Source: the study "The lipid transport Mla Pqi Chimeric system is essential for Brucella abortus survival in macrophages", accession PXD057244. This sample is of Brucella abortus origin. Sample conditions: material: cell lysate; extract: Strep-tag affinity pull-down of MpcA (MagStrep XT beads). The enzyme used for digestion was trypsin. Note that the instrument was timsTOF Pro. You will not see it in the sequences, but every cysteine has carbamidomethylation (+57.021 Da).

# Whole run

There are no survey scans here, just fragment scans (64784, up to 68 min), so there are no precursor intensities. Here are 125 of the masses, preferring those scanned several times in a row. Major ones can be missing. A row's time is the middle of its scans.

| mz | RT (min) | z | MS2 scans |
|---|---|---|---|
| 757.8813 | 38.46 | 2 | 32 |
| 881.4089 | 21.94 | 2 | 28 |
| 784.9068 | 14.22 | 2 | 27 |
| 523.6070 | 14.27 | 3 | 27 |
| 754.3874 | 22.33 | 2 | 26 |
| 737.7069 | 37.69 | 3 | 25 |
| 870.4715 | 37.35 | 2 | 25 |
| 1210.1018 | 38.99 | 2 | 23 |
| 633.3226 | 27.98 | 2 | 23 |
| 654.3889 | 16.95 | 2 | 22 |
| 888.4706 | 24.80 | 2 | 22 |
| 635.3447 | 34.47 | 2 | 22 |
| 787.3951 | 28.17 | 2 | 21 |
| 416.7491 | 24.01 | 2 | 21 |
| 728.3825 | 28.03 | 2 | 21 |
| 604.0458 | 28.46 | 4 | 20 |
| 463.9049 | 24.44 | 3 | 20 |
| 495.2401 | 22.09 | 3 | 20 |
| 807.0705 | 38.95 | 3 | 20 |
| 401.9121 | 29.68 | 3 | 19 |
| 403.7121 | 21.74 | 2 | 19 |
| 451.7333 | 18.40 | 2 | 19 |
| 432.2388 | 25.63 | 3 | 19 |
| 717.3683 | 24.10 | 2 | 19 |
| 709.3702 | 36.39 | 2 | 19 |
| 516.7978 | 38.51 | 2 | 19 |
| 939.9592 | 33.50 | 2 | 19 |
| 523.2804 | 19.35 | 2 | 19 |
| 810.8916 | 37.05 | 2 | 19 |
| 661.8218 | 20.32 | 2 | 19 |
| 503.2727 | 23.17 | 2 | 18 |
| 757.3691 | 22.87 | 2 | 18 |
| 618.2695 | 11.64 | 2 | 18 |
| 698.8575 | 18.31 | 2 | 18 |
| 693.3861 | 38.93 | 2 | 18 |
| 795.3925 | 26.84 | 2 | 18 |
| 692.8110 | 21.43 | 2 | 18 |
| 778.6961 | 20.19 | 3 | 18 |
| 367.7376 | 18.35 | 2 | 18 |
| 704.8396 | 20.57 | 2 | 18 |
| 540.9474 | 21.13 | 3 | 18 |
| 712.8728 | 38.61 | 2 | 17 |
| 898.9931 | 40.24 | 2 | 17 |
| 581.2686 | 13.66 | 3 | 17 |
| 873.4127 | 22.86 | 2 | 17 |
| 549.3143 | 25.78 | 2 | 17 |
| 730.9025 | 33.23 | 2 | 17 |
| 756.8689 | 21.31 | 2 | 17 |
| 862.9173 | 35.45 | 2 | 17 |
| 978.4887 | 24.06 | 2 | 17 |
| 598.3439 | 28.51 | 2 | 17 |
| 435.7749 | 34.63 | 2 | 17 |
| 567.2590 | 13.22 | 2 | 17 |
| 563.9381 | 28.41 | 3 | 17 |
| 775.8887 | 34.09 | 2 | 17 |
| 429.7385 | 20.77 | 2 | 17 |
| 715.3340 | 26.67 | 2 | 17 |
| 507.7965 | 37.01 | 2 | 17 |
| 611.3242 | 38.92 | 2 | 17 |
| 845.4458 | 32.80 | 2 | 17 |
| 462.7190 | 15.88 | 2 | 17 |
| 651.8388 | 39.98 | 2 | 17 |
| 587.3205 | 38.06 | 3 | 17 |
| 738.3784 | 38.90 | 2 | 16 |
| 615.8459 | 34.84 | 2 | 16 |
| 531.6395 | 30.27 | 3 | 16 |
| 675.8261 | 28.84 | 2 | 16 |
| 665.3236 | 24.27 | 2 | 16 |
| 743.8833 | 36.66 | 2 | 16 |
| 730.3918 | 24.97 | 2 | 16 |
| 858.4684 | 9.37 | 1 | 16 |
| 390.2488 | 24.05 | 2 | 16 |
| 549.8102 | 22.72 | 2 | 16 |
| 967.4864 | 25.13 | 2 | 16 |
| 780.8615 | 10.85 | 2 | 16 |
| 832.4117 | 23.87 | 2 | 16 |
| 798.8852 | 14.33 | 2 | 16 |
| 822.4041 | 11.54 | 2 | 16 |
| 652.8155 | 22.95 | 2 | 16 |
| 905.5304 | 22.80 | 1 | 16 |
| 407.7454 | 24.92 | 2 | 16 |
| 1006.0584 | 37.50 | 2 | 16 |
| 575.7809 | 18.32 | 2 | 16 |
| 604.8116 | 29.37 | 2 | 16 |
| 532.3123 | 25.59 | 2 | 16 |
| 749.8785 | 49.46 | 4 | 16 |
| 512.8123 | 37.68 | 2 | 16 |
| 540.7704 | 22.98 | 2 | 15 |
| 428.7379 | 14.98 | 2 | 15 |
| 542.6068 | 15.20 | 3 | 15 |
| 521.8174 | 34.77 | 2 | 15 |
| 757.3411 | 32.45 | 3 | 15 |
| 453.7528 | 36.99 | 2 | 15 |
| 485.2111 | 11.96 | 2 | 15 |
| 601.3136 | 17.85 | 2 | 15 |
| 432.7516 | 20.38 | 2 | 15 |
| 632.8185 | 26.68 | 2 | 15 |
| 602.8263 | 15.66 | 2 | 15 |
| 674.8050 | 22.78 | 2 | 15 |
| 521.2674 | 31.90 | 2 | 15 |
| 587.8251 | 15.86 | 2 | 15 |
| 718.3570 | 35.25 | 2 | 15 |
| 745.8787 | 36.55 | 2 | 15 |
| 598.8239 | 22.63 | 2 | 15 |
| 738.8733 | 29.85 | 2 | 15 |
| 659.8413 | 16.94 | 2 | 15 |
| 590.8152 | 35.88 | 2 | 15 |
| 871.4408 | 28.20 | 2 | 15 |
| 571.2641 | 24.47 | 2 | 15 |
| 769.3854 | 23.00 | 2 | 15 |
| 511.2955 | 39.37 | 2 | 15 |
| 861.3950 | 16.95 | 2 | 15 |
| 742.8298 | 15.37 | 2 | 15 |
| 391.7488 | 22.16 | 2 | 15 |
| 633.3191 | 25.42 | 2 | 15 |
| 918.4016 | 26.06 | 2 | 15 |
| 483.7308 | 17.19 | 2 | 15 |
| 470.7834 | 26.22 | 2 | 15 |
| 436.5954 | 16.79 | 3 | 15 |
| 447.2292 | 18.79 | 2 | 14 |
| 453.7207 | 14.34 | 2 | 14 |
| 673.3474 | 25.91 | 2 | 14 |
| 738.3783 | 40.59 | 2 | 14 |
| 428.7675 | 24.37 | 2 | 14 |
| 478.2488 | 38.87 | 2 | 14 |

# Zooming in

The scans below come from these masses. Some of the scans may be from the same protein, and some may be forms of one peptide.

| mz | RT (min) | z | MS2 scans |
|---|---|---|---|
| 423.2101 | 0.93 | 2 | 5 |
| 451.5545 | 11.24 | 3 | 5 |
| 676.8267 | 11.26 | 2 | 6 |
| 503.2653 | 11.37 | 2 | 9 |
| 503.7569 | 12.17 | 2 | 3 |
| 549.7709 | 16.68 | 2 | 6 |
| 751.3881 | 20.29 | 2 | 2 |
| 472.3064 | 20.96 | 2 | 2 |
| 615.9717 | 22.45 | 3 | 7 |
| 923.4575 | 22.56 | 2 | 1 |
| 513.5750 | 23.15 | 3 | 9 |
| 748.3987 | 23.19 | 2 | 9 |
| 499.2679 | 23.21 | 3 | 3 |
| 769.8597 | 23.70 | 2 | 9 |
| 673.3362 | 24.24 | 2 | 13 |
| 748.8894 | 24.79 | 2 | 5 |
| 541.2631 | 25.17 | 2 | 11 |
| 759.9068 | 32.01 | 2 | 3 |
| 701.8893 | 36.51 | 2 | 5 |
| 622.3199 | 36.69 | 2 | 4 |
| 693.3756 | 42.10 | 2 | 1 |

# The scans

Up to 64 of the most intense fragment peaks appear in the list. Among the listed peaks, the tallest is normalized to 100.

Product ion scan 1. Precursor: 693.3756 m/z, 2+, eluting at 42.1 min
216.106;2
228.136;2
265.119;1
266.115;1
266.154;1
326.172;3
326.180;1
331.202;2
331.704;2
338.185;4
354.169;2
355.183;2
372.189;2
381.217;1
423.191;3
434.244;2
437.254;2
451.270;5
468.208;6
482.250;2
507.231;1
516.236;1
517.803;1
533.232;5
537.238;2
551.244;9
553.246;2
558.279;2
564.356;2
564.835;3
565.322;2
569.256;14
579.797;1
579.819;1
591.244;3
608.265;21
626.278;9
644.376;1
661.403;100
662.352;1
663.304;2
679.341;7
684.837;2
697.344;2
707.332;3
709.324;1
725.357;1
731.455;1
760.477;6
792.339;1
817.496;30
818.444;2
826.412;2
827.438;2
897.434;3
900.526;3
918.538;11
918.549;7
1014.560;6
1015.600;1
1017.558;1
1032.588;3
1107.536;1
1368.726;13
Top candidate: (-17.03)-QELNTGVPIIYR (confidence 0.99)
Protein: 2,3-bisphosphoglycerate-dependent phosphoglycerate mutase (gpmA, Q576R3)
Explained peaks:
m/z 338.185: y2 +YR
m/z 451.270: y3 +I
m/z 564.356: y4 +I
m/z 661.403: y5 +P
m/z 760.477: y6 +V
m/z 817.496: y7 +G
m/z 918.538: y8 +T
m/z 1032.588: y9 +N
m/z 354.169: b3 +(-17.03)-QEL
m/z 468.208: b4 +N
m/z 569.256: b5 +T
m/z 626.278: b6 +G
m/z 725.357: b7 +V
m/z 434.244: y3-NH3
m/z 644.376: y5-NH3
m/z 900.526: y8-H2O
m/z 1014.560: y9-H2O
m/z 564.835: y10-NH3++
m/z 551.244: b5-H2O
m/z 608.265: b6-H2O
m/z 707.332: b7-H2O
m/z 326.172: a3
m/z 228.136: int(LN)
m/z 372.189: int(NTGV)

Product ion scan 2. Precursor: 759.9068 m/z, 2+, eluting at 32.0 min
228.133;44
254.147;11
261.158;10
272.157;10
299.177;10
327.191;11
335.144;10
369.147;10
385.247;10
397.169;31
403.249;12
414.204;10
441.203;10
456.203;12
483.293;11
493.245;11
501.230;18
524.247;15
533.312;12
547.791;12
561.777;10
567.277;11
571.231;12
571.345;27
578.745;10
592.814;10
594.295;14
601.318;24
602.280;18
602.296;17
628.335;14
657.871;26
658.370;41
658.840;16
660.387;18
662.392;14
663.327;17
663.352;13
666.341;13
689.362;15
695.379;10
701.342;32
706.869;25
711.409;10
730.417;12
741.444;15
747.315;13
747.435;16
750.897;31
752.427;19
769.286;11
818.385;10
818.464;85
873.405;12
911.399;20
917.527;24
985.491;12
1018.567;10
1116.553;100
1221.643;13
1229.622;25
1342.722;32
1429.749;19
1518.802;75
Top candidate: LNADSTVASKEILSA (confidence 0.99)
Protein: 2,3-bisphosphoglycerate-dependent phosphoglycerate mutase (gpmA, Q576R3)
Explained peaks:
m/z 403.249: y4
m/z 660.387: y6 +KE
m/z 747.435: y7 +S
m/z 818.464: y8 +A
m/z 917.527: y9 +V
m/z 1018.567: y10 +T
m/z 228.133: b2 +LN
m/z 299.177: b3 +A
m/z 414.204: b4 +D
m/z 501.230: b5 +S
m/z 602.280: b6 +T
m/z 701.342: b7 +V
m/z 1116.553: b11
m/z 1229.622: b12 +I
m/z 1342.722: b13 +L
m/z 1429.749: b14 +S
m/z 272.157: y3-H2O
m/z 385.247: y4-H2O
m/z 397.169: b4-NH3
m/z 663.352: b13-NH3++
m/z 706.869: b14-NH3++
m/z 750.897: parent-H2O++
m/z 1518.802: parent

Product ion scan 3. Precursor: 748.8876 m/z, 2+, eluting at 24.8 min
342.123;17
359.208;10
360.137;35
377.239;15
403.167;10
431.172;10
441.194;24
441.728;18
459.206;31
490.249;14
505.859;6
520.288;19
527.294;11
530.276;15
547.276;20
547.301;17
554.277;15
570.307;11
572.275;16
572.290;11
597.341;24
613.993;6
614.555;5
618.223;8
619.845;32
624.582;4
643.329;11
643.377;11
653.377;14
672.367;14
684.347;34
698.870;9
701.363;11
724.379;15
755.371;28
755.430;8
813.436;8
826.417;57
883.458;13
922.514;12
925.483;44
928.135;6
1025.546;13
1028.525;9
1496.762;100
Top candidate: EETVLVAAHGN(+0.98)SLR (confidence 0.85); or another sequence or form (confidence 0.15)
Protein: 2,3-bisphosphoglycerate-dependent phosphoglycerate mutase (gpmA, Q576R3)
Explained peaks:
m/z 547.276: y5
m/z 684.347: y6 +H
m/z 755.371: y7 +A
m/z 826.417: y8 +A
m/z 925.483: y9 +V
m/z 619.845: y12++ +TVL
m/z 360.137: b3 +EET
m/z 459.206: b4 +V
m/z 572.290: b5 +L
m/z 813.436: b8 +VAA
m/z 342.123: b3-H2O
m/z 441.194: b4-H2O
m/z 554.277: b5-H2O
m/z 724.379: b7-H2O
m/z 1496.762: parent

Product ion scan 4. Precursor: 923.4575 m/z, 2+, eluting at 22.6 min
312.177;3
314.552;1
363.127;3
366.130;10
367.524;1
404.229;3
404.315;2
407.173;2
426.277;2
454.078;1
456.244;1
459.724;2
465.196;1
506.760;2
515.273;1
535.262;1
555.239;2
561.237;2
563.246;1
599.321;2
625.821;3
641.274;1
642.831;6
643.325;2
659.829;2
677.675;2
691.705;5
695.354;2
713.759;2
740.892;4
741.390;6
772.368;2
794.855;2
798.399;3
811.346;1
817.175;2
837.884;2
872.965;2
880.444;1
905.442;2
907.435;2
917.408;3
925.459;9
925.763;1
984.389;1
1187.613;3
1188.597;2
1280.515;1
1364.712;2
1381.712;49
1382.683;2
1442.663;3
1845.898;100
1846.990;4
Top candidate: SYDVPPPGGESLKDTGAR (confidence 0.90)
Protein: 2,3-bisphosphoglycerate-dependent phosphoglycerate mutase (gpmA, Q576R3)
Explained peaks:
m/z 404.229: y4
m/z 1187.613: y12
m/z 642.831: y13++ +P
m/z 1381.712: y14 +P
m/z 740.892: y15++ +V
m/z 798.399: y16++ +D
m/z 366.130: b3 +SYD
m/z 465.196: b4 +V
m/z 1442.663: b14
m/z 772.368: b15++ +T
m/z 1845.898: parent
m/z 741.390: y15++ isotope

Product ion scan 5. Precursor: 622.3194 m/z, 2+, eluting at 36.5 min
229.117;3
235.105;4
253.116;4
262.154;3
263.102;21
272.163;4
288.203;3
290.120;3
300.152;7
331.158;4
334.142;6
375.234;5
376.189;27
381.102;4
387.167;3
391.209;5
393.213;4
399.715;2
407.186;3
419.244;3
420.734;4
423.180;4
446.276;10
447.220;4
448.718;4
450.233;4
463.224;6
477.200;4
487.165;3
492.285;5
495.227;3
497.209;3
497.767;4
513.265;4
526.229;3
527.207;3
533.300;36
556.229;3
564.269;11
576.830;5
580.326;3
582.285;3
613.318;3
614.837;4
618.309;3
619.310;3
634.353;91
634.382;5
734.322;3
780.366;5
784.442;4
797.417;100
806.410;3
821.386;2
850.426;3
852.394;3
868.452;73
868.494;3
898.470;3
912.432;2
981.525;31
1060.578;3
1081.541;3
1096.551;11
Top candidate: FDIAYTSALSR (confidence 0.99)
Protein: 2,3-bisphosphoglycerate-dependent phosphoglycerate mutase (gpmA, Q576R3)
Explained peaks:
m/z 262.154: y2 +SR
m/z 375.234: y3 +L
m/z 446.276: y4 +A
m/z 533.300: y5 +S
m/z 634.353: y6 +T
m/z 797.417: y7 +Y
m/z 868.452: y8 +A
m/z 981.525: y9 +I
m/z 1096.551: y10 +D
m/z 263.102: b2 +FD
m/z 376.189: b3 +I
m/z 447.220: b4 +A
m/z 850.426: y8-H2O
m/z 780.366: b7-H2O
m/z 235.105: a2
m/z 613.318: parent-H2O++
m/z 229.117: int(DI)
m/z 272.163: int(SAL)
m/z 300.152: int(DIA)

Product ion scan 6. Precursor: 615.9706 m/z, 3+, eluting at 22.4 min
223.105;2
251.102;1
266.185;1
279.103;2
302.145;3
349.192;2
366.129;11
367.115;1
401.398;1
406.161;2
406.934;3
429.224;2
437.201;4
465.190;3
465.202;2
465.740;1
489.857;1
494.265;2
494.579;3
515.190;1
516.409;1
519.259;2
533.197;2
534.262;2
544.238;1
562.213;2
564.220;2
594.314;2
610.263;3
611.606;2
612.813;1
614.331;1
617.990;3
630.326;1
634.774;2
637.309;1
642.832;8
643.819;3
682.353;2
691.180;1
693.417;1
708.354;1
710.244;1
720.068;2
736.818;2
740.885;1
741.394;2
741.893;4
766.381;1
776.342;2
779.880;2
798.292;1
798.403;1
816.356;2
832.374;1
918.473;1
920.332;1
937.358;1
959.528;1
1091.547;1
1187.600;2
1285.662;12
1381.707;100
Same neutral mass as scan 4, at another charge and at about the same time. Recurring here: that scan's b3, b4, y12, y13++, y14, y15++ and y16++.
Top candidate: SYDVPPPGGESLKDTGAR (confidence 0.90)
Protein: 2,3-bisphosphoglycerate-dependent phosphoglycerate mutase (gpmA, Q576R3)
Explained peaks:
m/z 519.259: y5
m/z 1187.600: y12
m/z 642.832: y13++ +P
m/z 1381.707: y14 +P
m/z 740.885: y15++ +V
m/z 494.265: y15+++
m/z 798.403: y16++ +D
m/z 251.102: b2 +SY
m/z 366.129: b3 +D
m/z 465.202: b4 +V
m/z 630.326: y6-NH3
m/z 682.353: y14-H2O++
m/z 544.238: b5-H2O
m/z 223.105: a2
m/z 437.201: a4

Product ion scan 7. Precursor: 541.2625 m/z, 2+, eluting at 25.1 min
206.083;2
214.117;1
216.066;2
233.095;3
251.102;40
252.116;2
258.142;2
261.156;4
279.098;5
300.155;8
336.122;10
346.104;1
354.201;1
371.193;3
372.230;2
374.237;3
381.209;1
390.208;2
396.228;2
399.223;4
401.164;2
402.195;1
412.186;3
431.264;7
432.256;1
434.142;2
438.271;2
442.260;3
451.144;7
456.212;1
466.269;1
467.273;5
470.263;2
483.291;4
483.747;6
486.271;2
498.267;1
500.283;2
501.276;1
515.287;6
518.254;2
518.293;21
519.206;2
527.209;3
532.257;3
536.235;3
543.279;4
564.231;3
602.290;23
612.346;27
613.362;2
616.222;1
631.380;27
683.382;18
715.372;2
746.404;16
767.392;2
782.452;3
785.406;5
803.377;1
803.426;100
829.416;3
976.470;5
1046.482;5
Top candidate: DYGDLSGLNK (confidence 0.99)
Protein: 2,3-bisphosphoglycerate-dependent phosphoglycerate mutase (gpmA, Q576R3)
Explained peaks:
m/z 261.156: y2 +NK
m/z 374.237: y3 +L
m/z 431.264: y4 +G
m/z 518.293: y5 +S
m/z 631.380: y6 +L
m/z 746.404: y7 +D
m/z 803.426: y8 +G
m/z 483.747: y9++ +Y
m/z 279.098: b2 +DY
m/z 336.122: b3 +G
m/z 451.144: b4 +D
m/z 564.231: b5 +L
m/z 500.283: y5-H2O
m/z 613.362: y6-H2O
m/z 785.406: y8-H2O
m/z 251.102: a2
m/z 536.235: a5
m/z 532.257: parent-H2O++

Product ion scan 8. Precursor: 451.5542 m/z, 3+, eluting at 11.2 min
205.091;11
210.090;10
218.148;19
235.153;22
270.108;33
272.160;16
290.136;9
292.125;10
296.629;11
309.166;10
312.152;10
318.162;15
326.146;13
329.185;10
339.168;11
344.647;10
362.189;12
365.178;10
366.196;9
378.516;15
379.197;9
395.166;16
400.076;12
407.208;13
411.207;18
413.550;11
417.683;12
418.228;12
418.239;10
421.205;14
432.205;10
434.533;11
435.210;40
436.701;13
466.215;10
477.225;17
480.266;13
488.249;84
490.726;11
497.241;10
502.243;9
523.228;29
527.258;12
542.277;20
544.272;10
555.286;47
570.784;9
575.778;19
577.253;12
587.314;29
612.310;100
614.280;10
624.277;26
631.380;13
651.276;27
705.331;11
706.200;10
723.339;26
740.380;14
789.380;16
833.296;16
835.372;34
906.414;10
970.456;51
Top candidate: DPGLTEQGHAEAK (confidence 0.99)
Protein: 2,3-bisphosphoglycerate-dependent phosphoglycerate mutase (gpmA, Q576R3)
Explained peaks:
m/z 218.148: y2 +AK
m/z 418.228: y4 +AE
m/z 555.286: y5 +H
m/z 612.310: y6 +G
m/z 740.380: y7 +Q
m/z 435.210: y8++ +E
m/z 970.456: y9 +T
m/z 542.277: y10++ +L
m/z 570.784: y11++ +G
m/z 270.108: b3 +DPG
m/z 329.185: y3-H2O
m/z 477.225: y9-NH3++
m/z 365.178: b4-H2O
m/z 723.339: b7-H2O
m/z 272.160: int(GLT)
m/z 395.166: int(GHAE)

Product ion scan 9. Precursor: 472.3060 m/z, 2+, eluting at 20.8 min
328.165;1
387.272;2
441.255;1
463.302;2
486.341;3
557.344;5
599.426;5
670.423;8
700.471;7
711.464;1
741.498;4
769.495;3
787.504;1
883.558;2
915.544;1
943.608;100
Top candidate: SRTLVLVR (confidence 0.99)
Protein: 2,3-bisphosphoglycerate-dependent phosphoglycerate mutase (gpmA, Q576R3)
Explained peaks:
m/z 387.272: y3 +LVR
m/z 486.341: y4 +V
m/z 599.426: y5 +L
m/z 700.471: y6 +T
m/z 557.344: b5
m/z 670.423: b6 +L
m/z 769.495: b7 +V
m/z 328.165: b3-NH3
m/z 741.498: a7
m/z 463.302: parent-H2O++
m/z 943.608: parent

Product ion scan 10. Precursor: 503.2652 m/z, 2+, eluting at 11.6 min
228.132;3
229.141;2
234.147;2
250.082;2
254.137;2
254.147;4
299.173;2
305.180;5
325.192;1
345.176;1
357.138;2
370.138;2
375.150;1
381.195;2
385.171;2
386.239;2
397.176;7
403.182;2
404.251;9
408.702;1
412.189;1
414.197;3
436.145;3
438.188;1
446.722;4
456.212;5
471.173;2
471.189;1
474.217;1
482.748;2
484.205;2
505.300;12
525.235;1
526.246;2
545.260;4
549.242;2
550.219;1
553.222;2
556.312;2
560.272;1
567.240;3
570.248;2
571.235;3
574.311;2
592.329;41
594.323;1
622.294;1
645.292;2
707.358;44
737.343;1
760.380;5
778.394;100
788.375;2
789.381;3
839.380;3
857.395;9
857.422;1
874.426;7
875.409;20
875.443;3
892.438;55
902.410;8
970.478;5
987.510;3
Compared with scan 2, this peptide measures about 513.28 Da lighter. The peaks in common include that scan's b2, b3 and b4. Shifted by that mass: scan 2's y7 to 234.147 (y2 here), y8 to 305.180 (y3 here), y9 to 404.251 (y4 here).
Top candidate: LNADSTVASK (confidence 0.99)
Protein: 2,3-bisphosphoglycerate-dependent phosphoglycerate mutase (gpmA, Q576R3)
Explained peaks:
m/z 234.147: y2 +SK
m/z 305.180: y3 +A
m/z 404.251: y4 +V
m/z 505.300: y5 +T
m/z 592.329: y6 +S
m/z 707.358: y7 +D
m/z 778.394: y8 +A
m/z 892.438: y9 +N
m/z 446.722: y9++
m/z 228.132: b2 +LN
m/z 299.173: b3 +A
m/z 414.197: b4 +D
m/z 386.239: y4-H2O
m/z 574.311: y6-H2O
m/z 345.176: y7-H2O++
m/z 760.380: y8-H2O
m/z 874.426: y9-H2O
m/z 875.409: y9-NH3
m/z 397.176: b4-NH3
m/z 484.205: b5-NH3
m/z 375.150: int(ADST)
m/z 403.182: int(DSTV)

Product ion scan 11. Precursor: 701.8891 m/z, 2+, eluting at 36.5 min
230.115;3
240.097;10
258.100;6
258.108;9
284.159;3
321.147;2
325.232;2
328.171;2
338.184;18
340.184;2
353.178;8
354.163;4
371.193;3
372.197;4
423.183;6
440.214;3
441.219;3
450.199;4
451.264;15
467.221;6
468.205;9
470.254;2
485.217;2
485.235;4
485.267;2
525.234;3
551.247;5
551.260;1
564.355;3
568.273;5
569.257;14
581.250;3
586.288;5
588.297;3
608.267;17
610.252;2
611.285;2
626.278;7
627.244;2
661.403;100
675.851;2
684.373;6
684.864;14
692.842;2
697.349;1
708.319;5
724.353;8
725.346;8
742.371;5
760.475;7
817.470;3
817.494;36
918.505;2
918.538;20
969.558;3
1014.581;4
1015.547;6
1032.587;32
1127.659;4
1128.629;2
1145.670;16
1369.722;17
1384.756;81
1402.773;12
Compared with scan 1, the neutral mass is about 17.03 Da heavier. Shared peaks include scan 1's y2, y3, y4, y5, y6, y7, y8 and y9. Moved by the same mass: that scan's b3 to 371.193, b4 to 485.235, b5 to 586.288, b7 to 742.371.
Top candidate: QELNTGVPIIYR (confidence 0.99)
Protein: 2,3-bisphosphoglycerate-dependent phosphoglycerate mutase (gpmA, Q576R3)
Explained peaks:
m/z 338.184: y2 +YR
m/z 451.264: y3 +I
m/z 564.355: y4 +I
m/z 661.403: y5 +P
m/z 760.475: y6 +V
m/z 817.494: y7 +G
m/z 918.538: y8 +T
m/z 1032.587: y9 +N
m/z 1145.670: y10 +L
m/z 258.108: b2 +QE
m/z 371.193: b3 +L
m/z 485.235: b4 +N
m/z 586.288: b5 +T
m/z 742.371: b7 +GV
m/z 1014.581: y9-H2O
m/z 1015.547: y9-NH3
m/z 1127.659: y10-H2O
m/z 1128.629: y10-NH3
m/z 240.097: b2-H2O
m/z 353.178: b3-H2O
m/z 354.163: b3-NH3
m/z 467.221: b4-H2O
m/z 468.205: b4-NH3
m/z 568.273: b5-H2O
m/z 569.257: b5-NH3
m/z 626.278: b6-NH3
m/z 724.353: b7-H2O
m/z 725.346: b7-NH3
m/z 230.115: a2
m/z 1402.773: parent

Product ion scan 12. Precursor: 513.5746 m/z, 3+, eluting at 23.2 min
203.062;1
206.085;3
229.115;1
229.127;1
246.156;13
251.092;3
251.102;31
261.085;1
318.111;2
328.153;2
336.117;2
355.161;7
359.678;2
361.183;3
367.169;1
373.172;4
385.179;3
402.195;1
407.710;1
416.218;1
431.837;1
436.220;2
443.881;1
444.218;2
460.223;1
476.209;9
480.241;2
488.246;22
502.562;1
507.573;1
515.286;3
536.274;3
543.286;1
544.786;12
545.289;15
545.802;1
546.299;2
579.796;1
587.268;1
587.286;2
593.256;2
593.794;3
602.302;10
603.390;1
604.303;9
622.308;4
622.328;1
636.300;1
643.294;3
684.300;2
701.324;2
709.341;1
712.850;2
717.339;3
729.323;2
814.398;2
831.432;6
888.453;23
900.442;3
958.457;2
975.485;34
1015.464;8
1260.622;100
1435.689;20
Relative to scan 7, the neutral mass is about 457.19 Da heavier. The peaks in common include that scan's b3. Moved by the same mass: that scan's y3 to 831.432 (y7 here), y4 to 888.453 (y8 here), y5 to 975.485 (y9 here), y8 to 1260.622 (y12 here).
Top candidate: DYGDLSGLNKDDAR (confidence 0.99)
Protein: 2,3-bisphosphoglycerate-dependent phosphoglycerate mutase (gpmA, Q576R3)
Explained peaks:
m/z 246.156: y2 +AR
m/z 361.183: y3 +D
m/z 476.209: y4 +D
m/z 604.303: y5 +K
m/z 359.678: y6++ +N
m/z 831.432: y7 +L
m/z 416.218: y7++
m/z 888.453: y8 +G
m/z 975.485: y9 +S
m/z 488.246: y9++
m/z 544.786: y10++ +L
m/z 602.302: y11++ +D
m/z 1260.622: y12 +G
m/z 336.117: b3 +DYG
m/z 229.127: y2-NH3
m/z 701.324: y6-NH3
m/z 814.398: y7-NH3
m/z 407.710: y7-NH3++
m/z 436.220: y8-NH3++
m/z 958.457: y9-NH3
m/z 536.274: y10-NH3++
m/z 593.794: y11-NH3++
m/z 261.085: b2-H2O
m/z 318.111: b3-H2O
m/z 251.102: a2
m/z 507.573: parent-H2O+++
m/z 373.172: int(GDLS)
m/z 545.289: y10++ isotope

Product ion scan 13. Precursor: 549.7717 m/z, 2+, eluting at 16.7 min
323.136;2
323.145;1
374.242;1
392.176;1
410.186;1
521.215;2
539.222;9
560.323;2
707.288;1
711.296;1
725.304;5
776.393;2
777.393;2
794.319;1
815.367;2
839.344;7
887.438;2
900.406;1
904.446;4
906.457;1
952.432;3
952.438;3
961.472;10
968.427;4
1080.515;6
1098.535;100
Top candidate: HGQSEWNLK (confidence 0.99)
Protein: 2,3-bisphosphoglycerate-dependent phosphoglycerate mutase (gpmA, Q576R3)
Explained peaks:
m/z 374.242: y3 +NLK
m/z 560.323: y4 +W
m/z 776.393: y6 +SE
m/z 904.446: y7 +Q
m/z 961.472: y8 +G
m/z 323.145: b3 +HGQ
m/z 410.186: b4 +S
m/z 539.222: b5 +E
m/z 725.304: b6 +W
m/z 839.344: b7 +N
m/z 952.432: b8 +L
m/z 887.438: y7-NH3
m/z 521.215: b5-H2O
m/z 707.288: b6-H2O
m/z 1098.535: parent

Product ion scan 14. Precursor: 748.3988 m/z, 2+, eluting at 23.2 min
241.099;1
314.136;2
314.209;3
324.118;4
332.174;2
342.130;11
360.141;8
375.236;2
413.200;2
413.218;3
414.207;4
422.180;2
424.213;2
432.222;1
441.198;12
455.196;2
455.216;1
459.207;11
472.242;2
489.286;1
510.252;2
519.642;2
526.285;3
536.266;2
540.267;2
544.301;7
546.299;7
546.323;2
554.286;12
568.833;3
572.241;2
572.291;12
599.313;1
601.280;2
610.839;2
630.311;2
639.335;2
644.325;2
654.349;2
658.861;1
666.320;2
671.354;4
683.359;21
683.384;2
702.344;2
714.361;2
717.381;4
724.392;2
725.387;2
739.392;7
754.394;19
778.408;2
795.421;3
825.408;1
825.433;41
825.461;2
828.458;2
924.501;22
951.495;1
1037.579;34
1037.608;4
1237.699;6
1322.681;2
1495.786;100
Compared with scan 3, this peptide measures about 0.98 Da lighter. The peaks in common include scan 3's b3, b4 and b5. Shifted by that mass: scan 3's y5 to 546.299, y6 to 683.359, y7 to 754.394, y8 to 825.433, y9 to 924.501.
Top candidate: EETVLVAAHGNSLR (confidence 0.99)
Protein: 2,3-bisphosphoglycerate-dependent phosphoglycerate mutase (gpmA, Q576R3)
Explained peaks:
m/z 375.236: y3 +SLR
m/z 489.286: y4 +N
m/z 546.299: y5 +G
m/z 683.359: y6 +H
m/z 754.394: y7 +A
m/z 825.433: y8 +A
m/z 413.218: y8++
m/z 924.501: y9 +V
m/z 1037.579: y10 +L
m/z 568.833: y11++ +V
m/z 1237.699: y12 +T
m/z 360.141: b3 +EET
m/z 459.207: b4 +V
m/z 572.291: b5 +L
m/z 671.354: b6 +V
m/z 666.320: y6-NH3
m/z 610.839: y12-NH3++
m/z 342.130: b3-H2O
m/z 441.198: b4-H2O
m/z 554.286: b5-H2O
m/z 724.392: b7-H2O
m/z 795.421: b8-H2O
m/z 544.301: a5
m/z 739.392: parent-H2O++
m/z 1495.786: parent
m/z 314.209: int(TVL)

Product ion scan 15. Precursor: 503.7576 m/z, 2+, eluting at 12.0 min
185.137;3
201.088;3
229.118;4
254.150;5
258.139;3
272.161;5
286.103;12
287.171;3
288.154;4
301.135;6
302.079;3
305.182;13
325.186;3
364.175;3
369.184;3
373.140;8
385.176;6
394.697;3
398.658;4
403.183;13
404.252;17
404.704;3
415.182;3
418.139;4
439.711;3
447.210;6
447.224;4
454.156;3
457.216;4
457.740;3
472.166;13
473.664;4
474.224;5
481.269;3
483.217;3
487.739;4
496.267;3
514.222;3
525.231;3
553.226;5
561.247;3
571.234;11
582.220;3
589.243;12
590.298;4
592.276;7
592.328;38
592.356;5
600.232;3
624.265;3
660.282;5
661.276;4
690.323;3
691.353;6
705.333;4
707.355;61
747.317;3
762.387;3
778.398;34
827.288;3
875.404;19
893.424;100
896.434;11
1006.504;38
Compared with scan 10, the neutral mass is about 0.98 Da heavier. The peaks in common include scan 10's y3, y4, y6, y7 and y8. Moved by the same mass, divided by the ion's charge: that scan's b2 to 229.118, b4 to 415.182, y9 to 893.424, y9++ to 447.210.
Top candidate: LN(+0.98)ADSTVASK (confidence 0.99)
Protein: 2,3-bisphosphoglycerate-dependent phosphoglycerate mutase (gpmA, Q576R3)
Explained peaks:
m/z 305.182: y3 +ASK
m/z 404.252: y4 +V
m/z 592.328: y6 +ST
m/z 707.355: y7 +D
m/z 778.398: y8 +A
m/z 893.424: y9 +N(+0.98)
m/z 447.210: y9++
m/z 229.118: b2 +LN(+0.98)
m/z 415.182: b4 +AD
m/z 287.171: y3-H2O
m/z 288.154: y3-NH3
m/z 690.323: y7-NH3
m/z 875.404: y9-H2O
m/z 272.161: a3
m/z 1006.504: parent
m/z 403.183: int(DSTV)

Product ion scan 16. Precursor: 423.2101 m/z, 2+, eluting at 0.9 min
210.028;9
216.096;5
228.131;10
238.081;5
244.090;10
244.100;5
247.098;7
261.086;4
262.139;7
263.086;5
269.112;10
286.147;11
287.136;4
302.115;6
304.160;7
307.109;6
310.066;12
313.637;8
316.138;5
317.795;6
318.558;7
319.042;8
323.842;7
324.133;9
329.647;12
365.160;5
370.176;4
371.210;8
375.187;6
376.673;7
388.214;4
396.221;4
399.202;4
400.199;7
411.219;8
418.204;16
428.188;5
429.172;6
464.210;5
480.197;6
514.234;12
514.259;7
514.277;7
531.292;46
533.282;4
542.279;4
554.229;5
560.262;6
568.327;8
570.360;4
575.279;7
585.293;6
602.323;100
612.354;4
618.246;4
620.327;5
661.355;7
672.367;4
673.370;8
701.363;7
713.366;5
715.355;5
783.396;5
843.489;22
Top candidate: DQALNER (confidence 0.95)
Protein: 2,3-bisphosphoglycerate-dependent phosphoglycerate mutase (gpmA, Q576R3)
Explained peaks:
m/z 304.160: y2 +ER
m/z 418.204: y3 +N
m/z 531.292: y4 +L
m/z 602.323: y5 +A
m/z 244.090: b2 +DQ
m/z 286.147: y2-H2O
m/z 400.199: y3-H2O
m/z 514.259: y4-NH3
m/z 585.293: y5-NH3
m/z 713.366: y6-NH3
m/z 216.096: a2
m/z 287.136: a3

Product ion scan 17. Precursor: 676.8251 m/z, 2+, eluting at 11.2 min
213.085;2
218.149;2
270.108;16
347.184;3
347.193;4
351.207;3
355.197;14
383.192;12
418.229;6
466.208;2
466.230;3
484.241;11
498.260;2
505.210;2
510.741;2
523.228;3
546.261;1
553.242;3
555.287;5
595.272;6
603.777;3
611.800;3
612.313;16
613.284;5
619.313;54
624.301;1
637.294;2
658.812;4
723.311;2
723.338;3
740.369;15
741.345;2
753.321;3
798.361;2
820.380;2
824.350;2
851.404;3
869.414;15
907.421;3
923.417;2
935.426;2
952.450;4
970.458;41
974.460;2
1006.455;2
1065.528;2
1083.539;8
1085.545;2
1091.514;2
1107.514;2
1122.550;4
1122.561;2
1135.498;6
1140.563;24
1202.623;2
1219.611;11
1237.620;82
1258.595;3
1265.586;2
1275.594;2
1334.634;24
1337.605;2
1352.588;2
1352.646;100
Same neutral mass as scan 8, at another charge and at about the same time. The peaks in common include scan 8's b3, y2, y4, y5, y6, y7 and y9.
Top candidate: DPGLTEQGHAEAK (confidence 0.99)
Protein: 2,3-bisphosphoglycerate-dependent phosphoglycerate mutase (gpmA, Q576R3)
Explained peaks:
m/z 218.149: y2 +AK
m/z 347.193: y3 +E
m/z 418.229: y4 +A
m/z 555.287: y5 +H
m/z 612.313: y6 +G
m/z 740.369: y7 +Q
m/z 869.414: y8 +E
m/z 970.458: y9 +T
m/z 1083.539: y10 +L
m/z 1140.563: y11 +G
m/z 1237.620: y12 +P
m/z 619.313: y12++
m/z 213.085: b2 +DP
m/z 270.108: b3 +G
m/z 383.192: b4 +L
m/z 484.241: b5 +T
m/z 613.284: b6 +E
m/z 741.345: b7 +Q
m/z 798.361: b8 +G
m/z 935.426: b9 +H
m/z 1006.455: b10 +A
m/z 1135.498: b11 +E
m/z 603.777: b12++ +A
m/z 851.404: y8-H2O
m/z 952.450: y9-H2O
m/z 1065.528: y10-H2O
m/z 1122.550: y11-H2O
m/z 1219.611: y12-H2O
m/z 466.230: b5-H2O
m/z 595.272: b6-H2O
m/z 723.338: b7-H2O
m/z 355.197: a4
m/z 907.421: a9
m/z 1352.646: parent

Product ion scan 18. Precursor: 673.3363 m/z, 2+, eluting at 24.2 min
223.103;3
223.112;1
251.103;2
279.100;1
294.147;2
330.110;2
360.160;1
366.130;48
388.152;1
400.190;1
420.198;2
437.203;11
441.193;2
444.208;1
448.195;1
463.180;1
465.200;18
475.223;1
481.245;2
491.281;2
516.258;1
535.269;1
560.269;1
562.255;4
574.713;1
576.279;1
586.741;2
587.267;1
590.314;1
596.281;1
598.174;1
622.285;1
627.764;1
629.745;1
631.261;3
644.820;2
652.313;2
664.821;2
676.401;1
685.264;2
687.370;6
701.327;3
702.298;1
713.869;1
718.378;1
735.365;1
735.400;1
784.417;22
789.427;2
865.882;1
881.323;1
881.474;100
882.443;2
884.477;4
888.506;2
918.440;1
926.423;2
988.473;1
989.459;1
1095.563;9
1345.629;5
Compared with scan 6, this peptide measures about 500.23 Da lighter. The peaks in common include that scan's b2, b3 and b4. Moved by the same mass: scan 6's y12 to 687.370 (y7 here), y14 to 881.474 (y9 here).
Top candidate: SYDVPPPGGESLK (confidence 0.99)
Protein: 2,3-bisphosphoglycerate-dependent phosphoglycerate mutase (gpmA, Q576R3)
Explained peaks:
m/z 590.314: y6
m/z 687.370: y7 +P
m/z 784.417: y8 +P
m/z 881.474: y9 +P
m/z 1095.563: y11 +DV
m/z 251.103: b2 +SY
m/z 366.130: b3 +D
m/z 465.200: b4 +V
m/z 562.255: b5 +P
m/z 223.112: a2
m/z 437.203: a4
m/z 664.821: parent-NH3++
m/z 279.100: int(YD)
m/z 475.223: int(YDVP)

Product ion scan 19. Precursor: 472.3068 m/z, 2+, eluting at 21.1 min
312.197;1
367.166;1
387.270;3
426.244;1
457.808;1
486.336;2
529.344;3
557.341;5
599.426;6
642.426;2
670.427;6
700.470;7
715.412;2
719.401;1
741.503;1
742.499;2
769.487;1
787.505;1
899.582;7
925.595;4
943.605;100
The same precursor as scan 9 and at about the same time. The peaks in common include scan 9's b5, b6, b7, y3, y4, y5 and y6.
Top candidate: SRTLVLVR (confidence 0.99)
Protein: 2,3-bisphosphoglycerate-dependent phosphoglycerate mutase (gpmA, Q576R3)
Explained peaks:
m/z 387.270: y3 +LVR
m/z 486.336: y4 +V
m/z 599.426: y5 +L
m/z 700.470: y6 +T
m/z 557.341: b5
m/z 670.427: b6 +L
m/z 769.487: b7 +V
m/z 529.344: a5
m/z 642.426: a6
m/z 943.605: parent

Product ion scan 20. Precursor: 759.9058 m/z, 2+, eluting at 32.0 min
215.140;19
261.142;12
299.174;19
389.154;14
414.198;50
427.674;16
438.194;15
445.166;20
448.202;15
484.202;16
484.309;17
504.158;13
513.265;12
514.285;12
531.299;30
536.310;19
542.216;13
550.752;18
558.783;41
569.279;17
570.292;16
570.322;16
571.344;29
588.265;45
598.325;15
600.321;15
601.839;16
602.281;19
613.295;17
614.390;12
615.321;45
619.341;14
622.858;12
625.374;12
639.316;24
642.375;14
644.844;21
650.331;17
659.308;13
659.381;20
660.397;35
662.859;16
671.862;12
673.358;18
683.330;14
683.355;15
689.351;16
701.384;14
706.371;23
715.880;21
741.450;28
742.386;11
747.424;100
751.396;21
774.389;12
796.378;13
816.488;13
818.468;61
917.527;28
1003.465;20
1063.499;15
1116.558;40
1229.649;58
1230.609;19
Same precursor as scan 2 and at about the same time. Recurring here: that scan's b4, b6, b11, b12, y6, y7, y8 and y9.
Top candidate: LNADSTVASKEILSA (confidence 0.99)
Protein: 2,3-bisphosphoglycerate-dependent phosphoglycerate mutase (gpmA, Q576R3)
Explained peaks:
m/z 660.397: y6
m/z 747.424: y7 +S
m/z 818.468: y8 +A
m/z 917.527: y9 +V
m/z 299.174: b3 +LNA
m/z 414.198: b4 +D
m/z 602.281: b6 +ST
m/z 1116.558: b11
m/z 558.783: b11++
m/z 1229.649: b12 +I
m/z 615.321: b12++
m/z 671.862: b13++ +L
m/z 514.285: y5-H2O
m/z 642.375: y6-H2O
m/z 484.202: b5-NH3
m/z 683.330: b7-H2O
m/z 662.859: b13-H2O++
m/z 706.371: b14-H2O++
m/z 751.396: parent-NH3++

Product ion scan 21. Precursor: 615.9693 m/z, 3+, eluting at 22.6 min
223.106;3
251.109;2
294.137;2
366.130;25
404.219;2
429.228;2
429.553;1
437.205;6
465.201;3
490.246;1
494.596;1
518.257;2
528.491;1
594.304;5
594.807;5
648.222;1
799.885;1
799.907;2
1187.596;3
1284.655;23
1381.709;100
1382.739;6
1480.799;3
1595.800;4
Same precursor as scan 6 and at about the same time. Recurring here: scan 6's b3, b4, y12 and y14.
Top candidate: SYDVPPPGGESLKDTGAR (confidence 0.90)
Protein: 2,3-bisphosphoglycerate-dependent phosphoglycerate mutase (gpmA, Q576R3)
Explained peaks:
m/z 404.219: y4
m/z 1187.596: y12
m/z 594.304: y12++
m/z 1284.655: y13 +P
m/z 1381.709: y14 +P
m/z 1595.800: y16 +DV
m/z 366.130: b3 +SYD
m/z 465.201: b4 +V
m/z 223.106: a2
m/z 437.205: a4
m/z 594.807: y12++ isotope

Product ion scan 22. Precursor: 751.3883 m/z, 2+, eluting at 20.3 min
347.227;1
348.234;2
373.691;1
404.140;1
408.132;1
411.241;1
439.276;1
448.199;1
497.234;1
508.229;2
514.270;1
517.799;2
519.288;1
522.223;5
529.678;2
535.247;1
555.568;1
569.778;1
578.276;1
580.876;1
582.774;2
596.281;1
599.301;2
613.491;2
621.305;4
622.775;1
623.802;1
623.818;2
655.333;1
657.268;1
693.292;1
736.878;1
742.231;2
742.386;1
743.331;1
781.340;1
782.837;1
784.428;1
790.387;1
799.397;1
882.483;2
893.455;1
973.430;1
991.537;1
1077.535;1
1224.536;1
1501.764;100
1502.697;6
Against scan 18, the neutral mass is about 156.10 Da heavier. Recurring here: scan 18's y8. Moved by the same mass: scan 18's b3 to 522.223 (b4 here), b4 to 621.305 (b5 here).
Top candidate: RSYDVPPPGGESLK (confidence 0.90)
Protein: 2,3-bisphosphoglycerate-dependent phosphoglycerate mutase (gpmA, Q576R3)
Explained peaks:
m/z 347.227: y3 +SLK
m/z 784.428: y8
m/z 522.223: b4
m/z 621.305: b5 +V
m/z 578.276: b11++
m/z 742.386: parent-H2O++
m/z 1501.764: parent

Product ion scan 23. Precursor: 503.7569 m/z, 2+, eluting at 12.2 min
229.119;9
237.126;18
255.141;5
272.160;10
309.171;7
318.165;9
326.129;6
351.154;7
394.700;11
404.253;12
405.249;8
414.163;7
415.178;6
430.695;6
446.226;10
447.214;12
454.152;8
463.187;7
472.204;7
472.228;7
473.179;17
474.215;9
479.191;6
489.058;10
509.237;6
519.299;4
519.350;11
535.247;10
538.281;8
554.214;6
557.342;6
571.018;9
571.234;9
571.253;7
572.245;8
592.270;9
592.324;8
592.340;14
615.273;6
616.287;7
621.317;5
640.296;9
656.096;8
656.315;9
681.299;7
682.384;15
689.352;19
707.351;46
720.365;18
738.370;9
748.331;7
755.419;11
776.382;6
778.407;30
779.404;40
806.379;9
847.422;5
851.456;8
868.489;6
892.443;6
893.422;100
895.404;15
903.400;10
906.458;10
Same precursor as scan 15 and at about the same time. The peaks in common include scan 15's b2, b4, y4, y6, y7, y8, y9 and y9++.
Top candidate: LN(+0.98)ADSTVASK (confidence 0.98)
Protein: 2,3-bisphosphoglycerate-dependent phosphoglycerate mutase (gpmA, Q576R3)
Explained peaks:
m/z 404.253: y4
m/z 592.324: y6 +ST
m/z 707.351: y7 +D
m/z 778.407: y8 +A
m/z 893.422: y9 +N(+0.98)
m/z 447.214: y9++
m/z 229.119: b2 +LN(+0.98)
m/z 415.178: b4 +AD
m/z 689.352: y7-H2O
m/z 272.160: a3

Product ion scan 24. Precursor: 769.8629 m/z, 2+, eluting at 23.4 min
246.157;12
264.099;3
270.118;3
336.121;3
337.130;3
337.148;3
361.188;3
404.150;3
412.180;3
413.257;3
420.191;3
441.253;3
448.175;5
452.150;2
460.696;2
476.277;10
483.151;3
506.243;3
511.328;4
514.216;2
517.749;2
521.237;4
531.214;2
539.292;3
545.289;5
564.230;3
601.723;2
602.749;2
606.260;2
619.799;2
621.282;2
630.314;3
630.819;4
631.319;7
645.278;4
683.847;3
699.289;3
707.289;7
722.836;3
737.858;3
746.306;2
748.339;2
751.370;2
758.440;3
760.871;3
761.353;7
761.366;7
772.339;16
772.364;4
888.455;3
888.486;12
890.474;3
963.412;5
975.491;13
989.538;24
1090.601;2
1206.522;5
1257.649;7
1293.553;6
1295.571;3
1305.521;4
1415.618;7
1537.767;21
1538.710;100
Same neutral mass as scan 12, in a different charge state and at about the same time. Shared peaks include that scan's b3, y2, y3, y8 and y9.
Top candidate: DYGDLSGLNKDDAR (confidence 0.90)
Protein: 2,3-bisphosphoglycerate-dependent phosphoglycerate mutase (gpmA, Q576R3)
Explained peaks:
m/z 246.157: y2 +AR
m/z 361.188: y3 +D
m/z 888.455: y8
m/z 975.491: y9 +S
m/z 630.819: y12++ +GDL
m/z 336.121: b3 +DYG
m/z 564.230: b5 +DL
m/z 1293.553: b12
m/z 761.353: parent-NH3++
m/z 1538.710: parent

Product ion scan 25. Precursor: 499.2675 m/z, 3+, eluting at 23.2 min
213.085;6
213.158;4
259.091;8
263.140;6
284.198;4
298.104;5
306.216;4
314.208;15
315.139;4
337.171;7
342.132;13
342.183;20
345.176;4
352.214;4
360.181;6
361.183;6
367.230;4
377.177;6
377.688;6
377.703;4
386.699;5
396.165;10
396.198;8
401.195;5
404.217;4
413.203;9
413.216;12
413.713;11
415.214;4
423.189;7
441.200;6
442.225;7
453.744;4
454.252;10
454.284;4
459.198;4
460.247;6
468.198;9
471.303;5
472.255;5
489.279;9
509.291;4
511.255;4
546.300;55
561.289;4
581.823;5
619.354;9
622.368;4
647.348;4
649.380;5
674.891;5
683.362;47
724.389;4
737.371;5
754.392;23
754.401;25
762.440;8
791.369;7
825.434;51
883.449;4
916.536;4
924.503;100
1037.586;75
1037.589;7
The same neutral mass as scan 14, at another charge and at about the same time. Shared peaks include that scan's y4, y5, y6, y7, y8, y8++, y9 and y10.
Top candidate: EETVLVAAHGNSLR (confidence 0.99)
Protein: 2,3-bisphosphoglycerate-dependent phosphoglycerate mutase (gpmA, Q576R3)
Explained peaks:
m/z 489.279: y4
m/z 546.300: y5 +G
m/z 683.362: y6 +H
m/z 342.183: y6++
m/z 754.392: y7 +A
m/z 377.703: y7++
m/z 825.434: y8 +A
m/z 413.216: y8++
m/z 924.503: y9 +V
m/z 1037.586: y10 +L
m/z 619.354: y12++ +TV
m/z 259.091: b2 +EE
m/z 561.289: b11++
m/z 472.255: y4-NH3
m/z 737.371: y7-NH3
m/z 404.217: y8-H2O++
m/z 453.744: y9-H2O++
m/z 342.132: b3-H2O
m/z 441.200: b4-H2O
m/z 724.389: b7-H2O
m/z 213.158: int(VL)
m/z 284.198: int(LVA)
m/z 314.208: int(TVL)
m/z 396.165: int(HGNS)

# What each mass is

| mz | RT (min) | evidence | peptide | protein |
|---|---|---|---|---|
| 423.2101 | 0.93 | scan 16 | DQALNER | gpmA |
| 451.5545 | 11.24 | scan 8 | DPGLTEQGHAEAK | gpmA |
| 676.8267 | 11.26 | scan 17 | DPGLTEQGHAEAK | gpmA |
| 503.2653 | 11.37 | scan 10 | LNADSTVASK | gpmA |
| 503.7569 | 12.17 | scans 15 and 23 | LN(+0.98)ADSTVASK | gpmA |
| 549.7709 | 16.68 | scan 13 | HGQSEWNLK | gpmA |
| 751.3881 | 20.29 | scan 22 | RSYDVPPPGGESLK | gpmA |
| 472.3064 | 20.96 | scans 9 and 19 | SRTLVLVR | gpmA |
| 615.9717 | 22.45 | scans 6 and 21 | SYDVPPPGGESLKDTGAR | gpmA |
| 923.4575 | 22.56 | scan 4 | SYDVPPPGGESLKDTGAR | gpmA |
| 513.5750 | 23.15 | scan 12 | DYGDLSGLNKDDAR | gpmA |
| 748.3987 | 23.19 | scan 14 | EETVLVAAHGNSLR | gpmA |
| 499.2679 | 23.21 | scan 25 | EETVLVAAHGNSLR | gpmA |
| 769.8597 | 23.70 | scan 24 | DYGDLSGLNKDDAR | gpmA |
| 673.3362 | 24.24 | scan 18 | SYDVPPPGGESLK | gpmA |
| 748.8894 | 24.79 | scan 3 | EETVLVAAHGN(+0.98)SLR | gpmA |
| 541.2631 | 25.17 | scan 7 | DYGDLSGLNK | gpmA |
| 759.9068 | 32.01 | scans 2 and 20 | LNADSTVASKEILSA | gpmA |
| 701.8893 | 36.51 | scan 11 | QELNTGVPIIYR | gpmA |
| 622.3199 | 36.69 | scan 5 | FDIAYTSALSR | gpmA |
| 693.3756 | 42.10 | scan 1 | (-17.03)-QELNTGVPIIYR | gpmA |

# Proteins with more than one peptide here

- Scans 1, 2, 3, 4, 5, 6, 7, 8, 9, 10, 11, 12, 13, 14, 15, 16, 17, 18, 19, 20, 21, 22, 23, 24 and 25: 14 peptides of 2,3-bisphosphoglycerate-dependent phosphoglycerate mutase (gpmA, Q576R3). These scans cover residues 2-18, 26-38, 51-61, 83-103, 116-134, 150-163 and 180-206 of its 206 residues.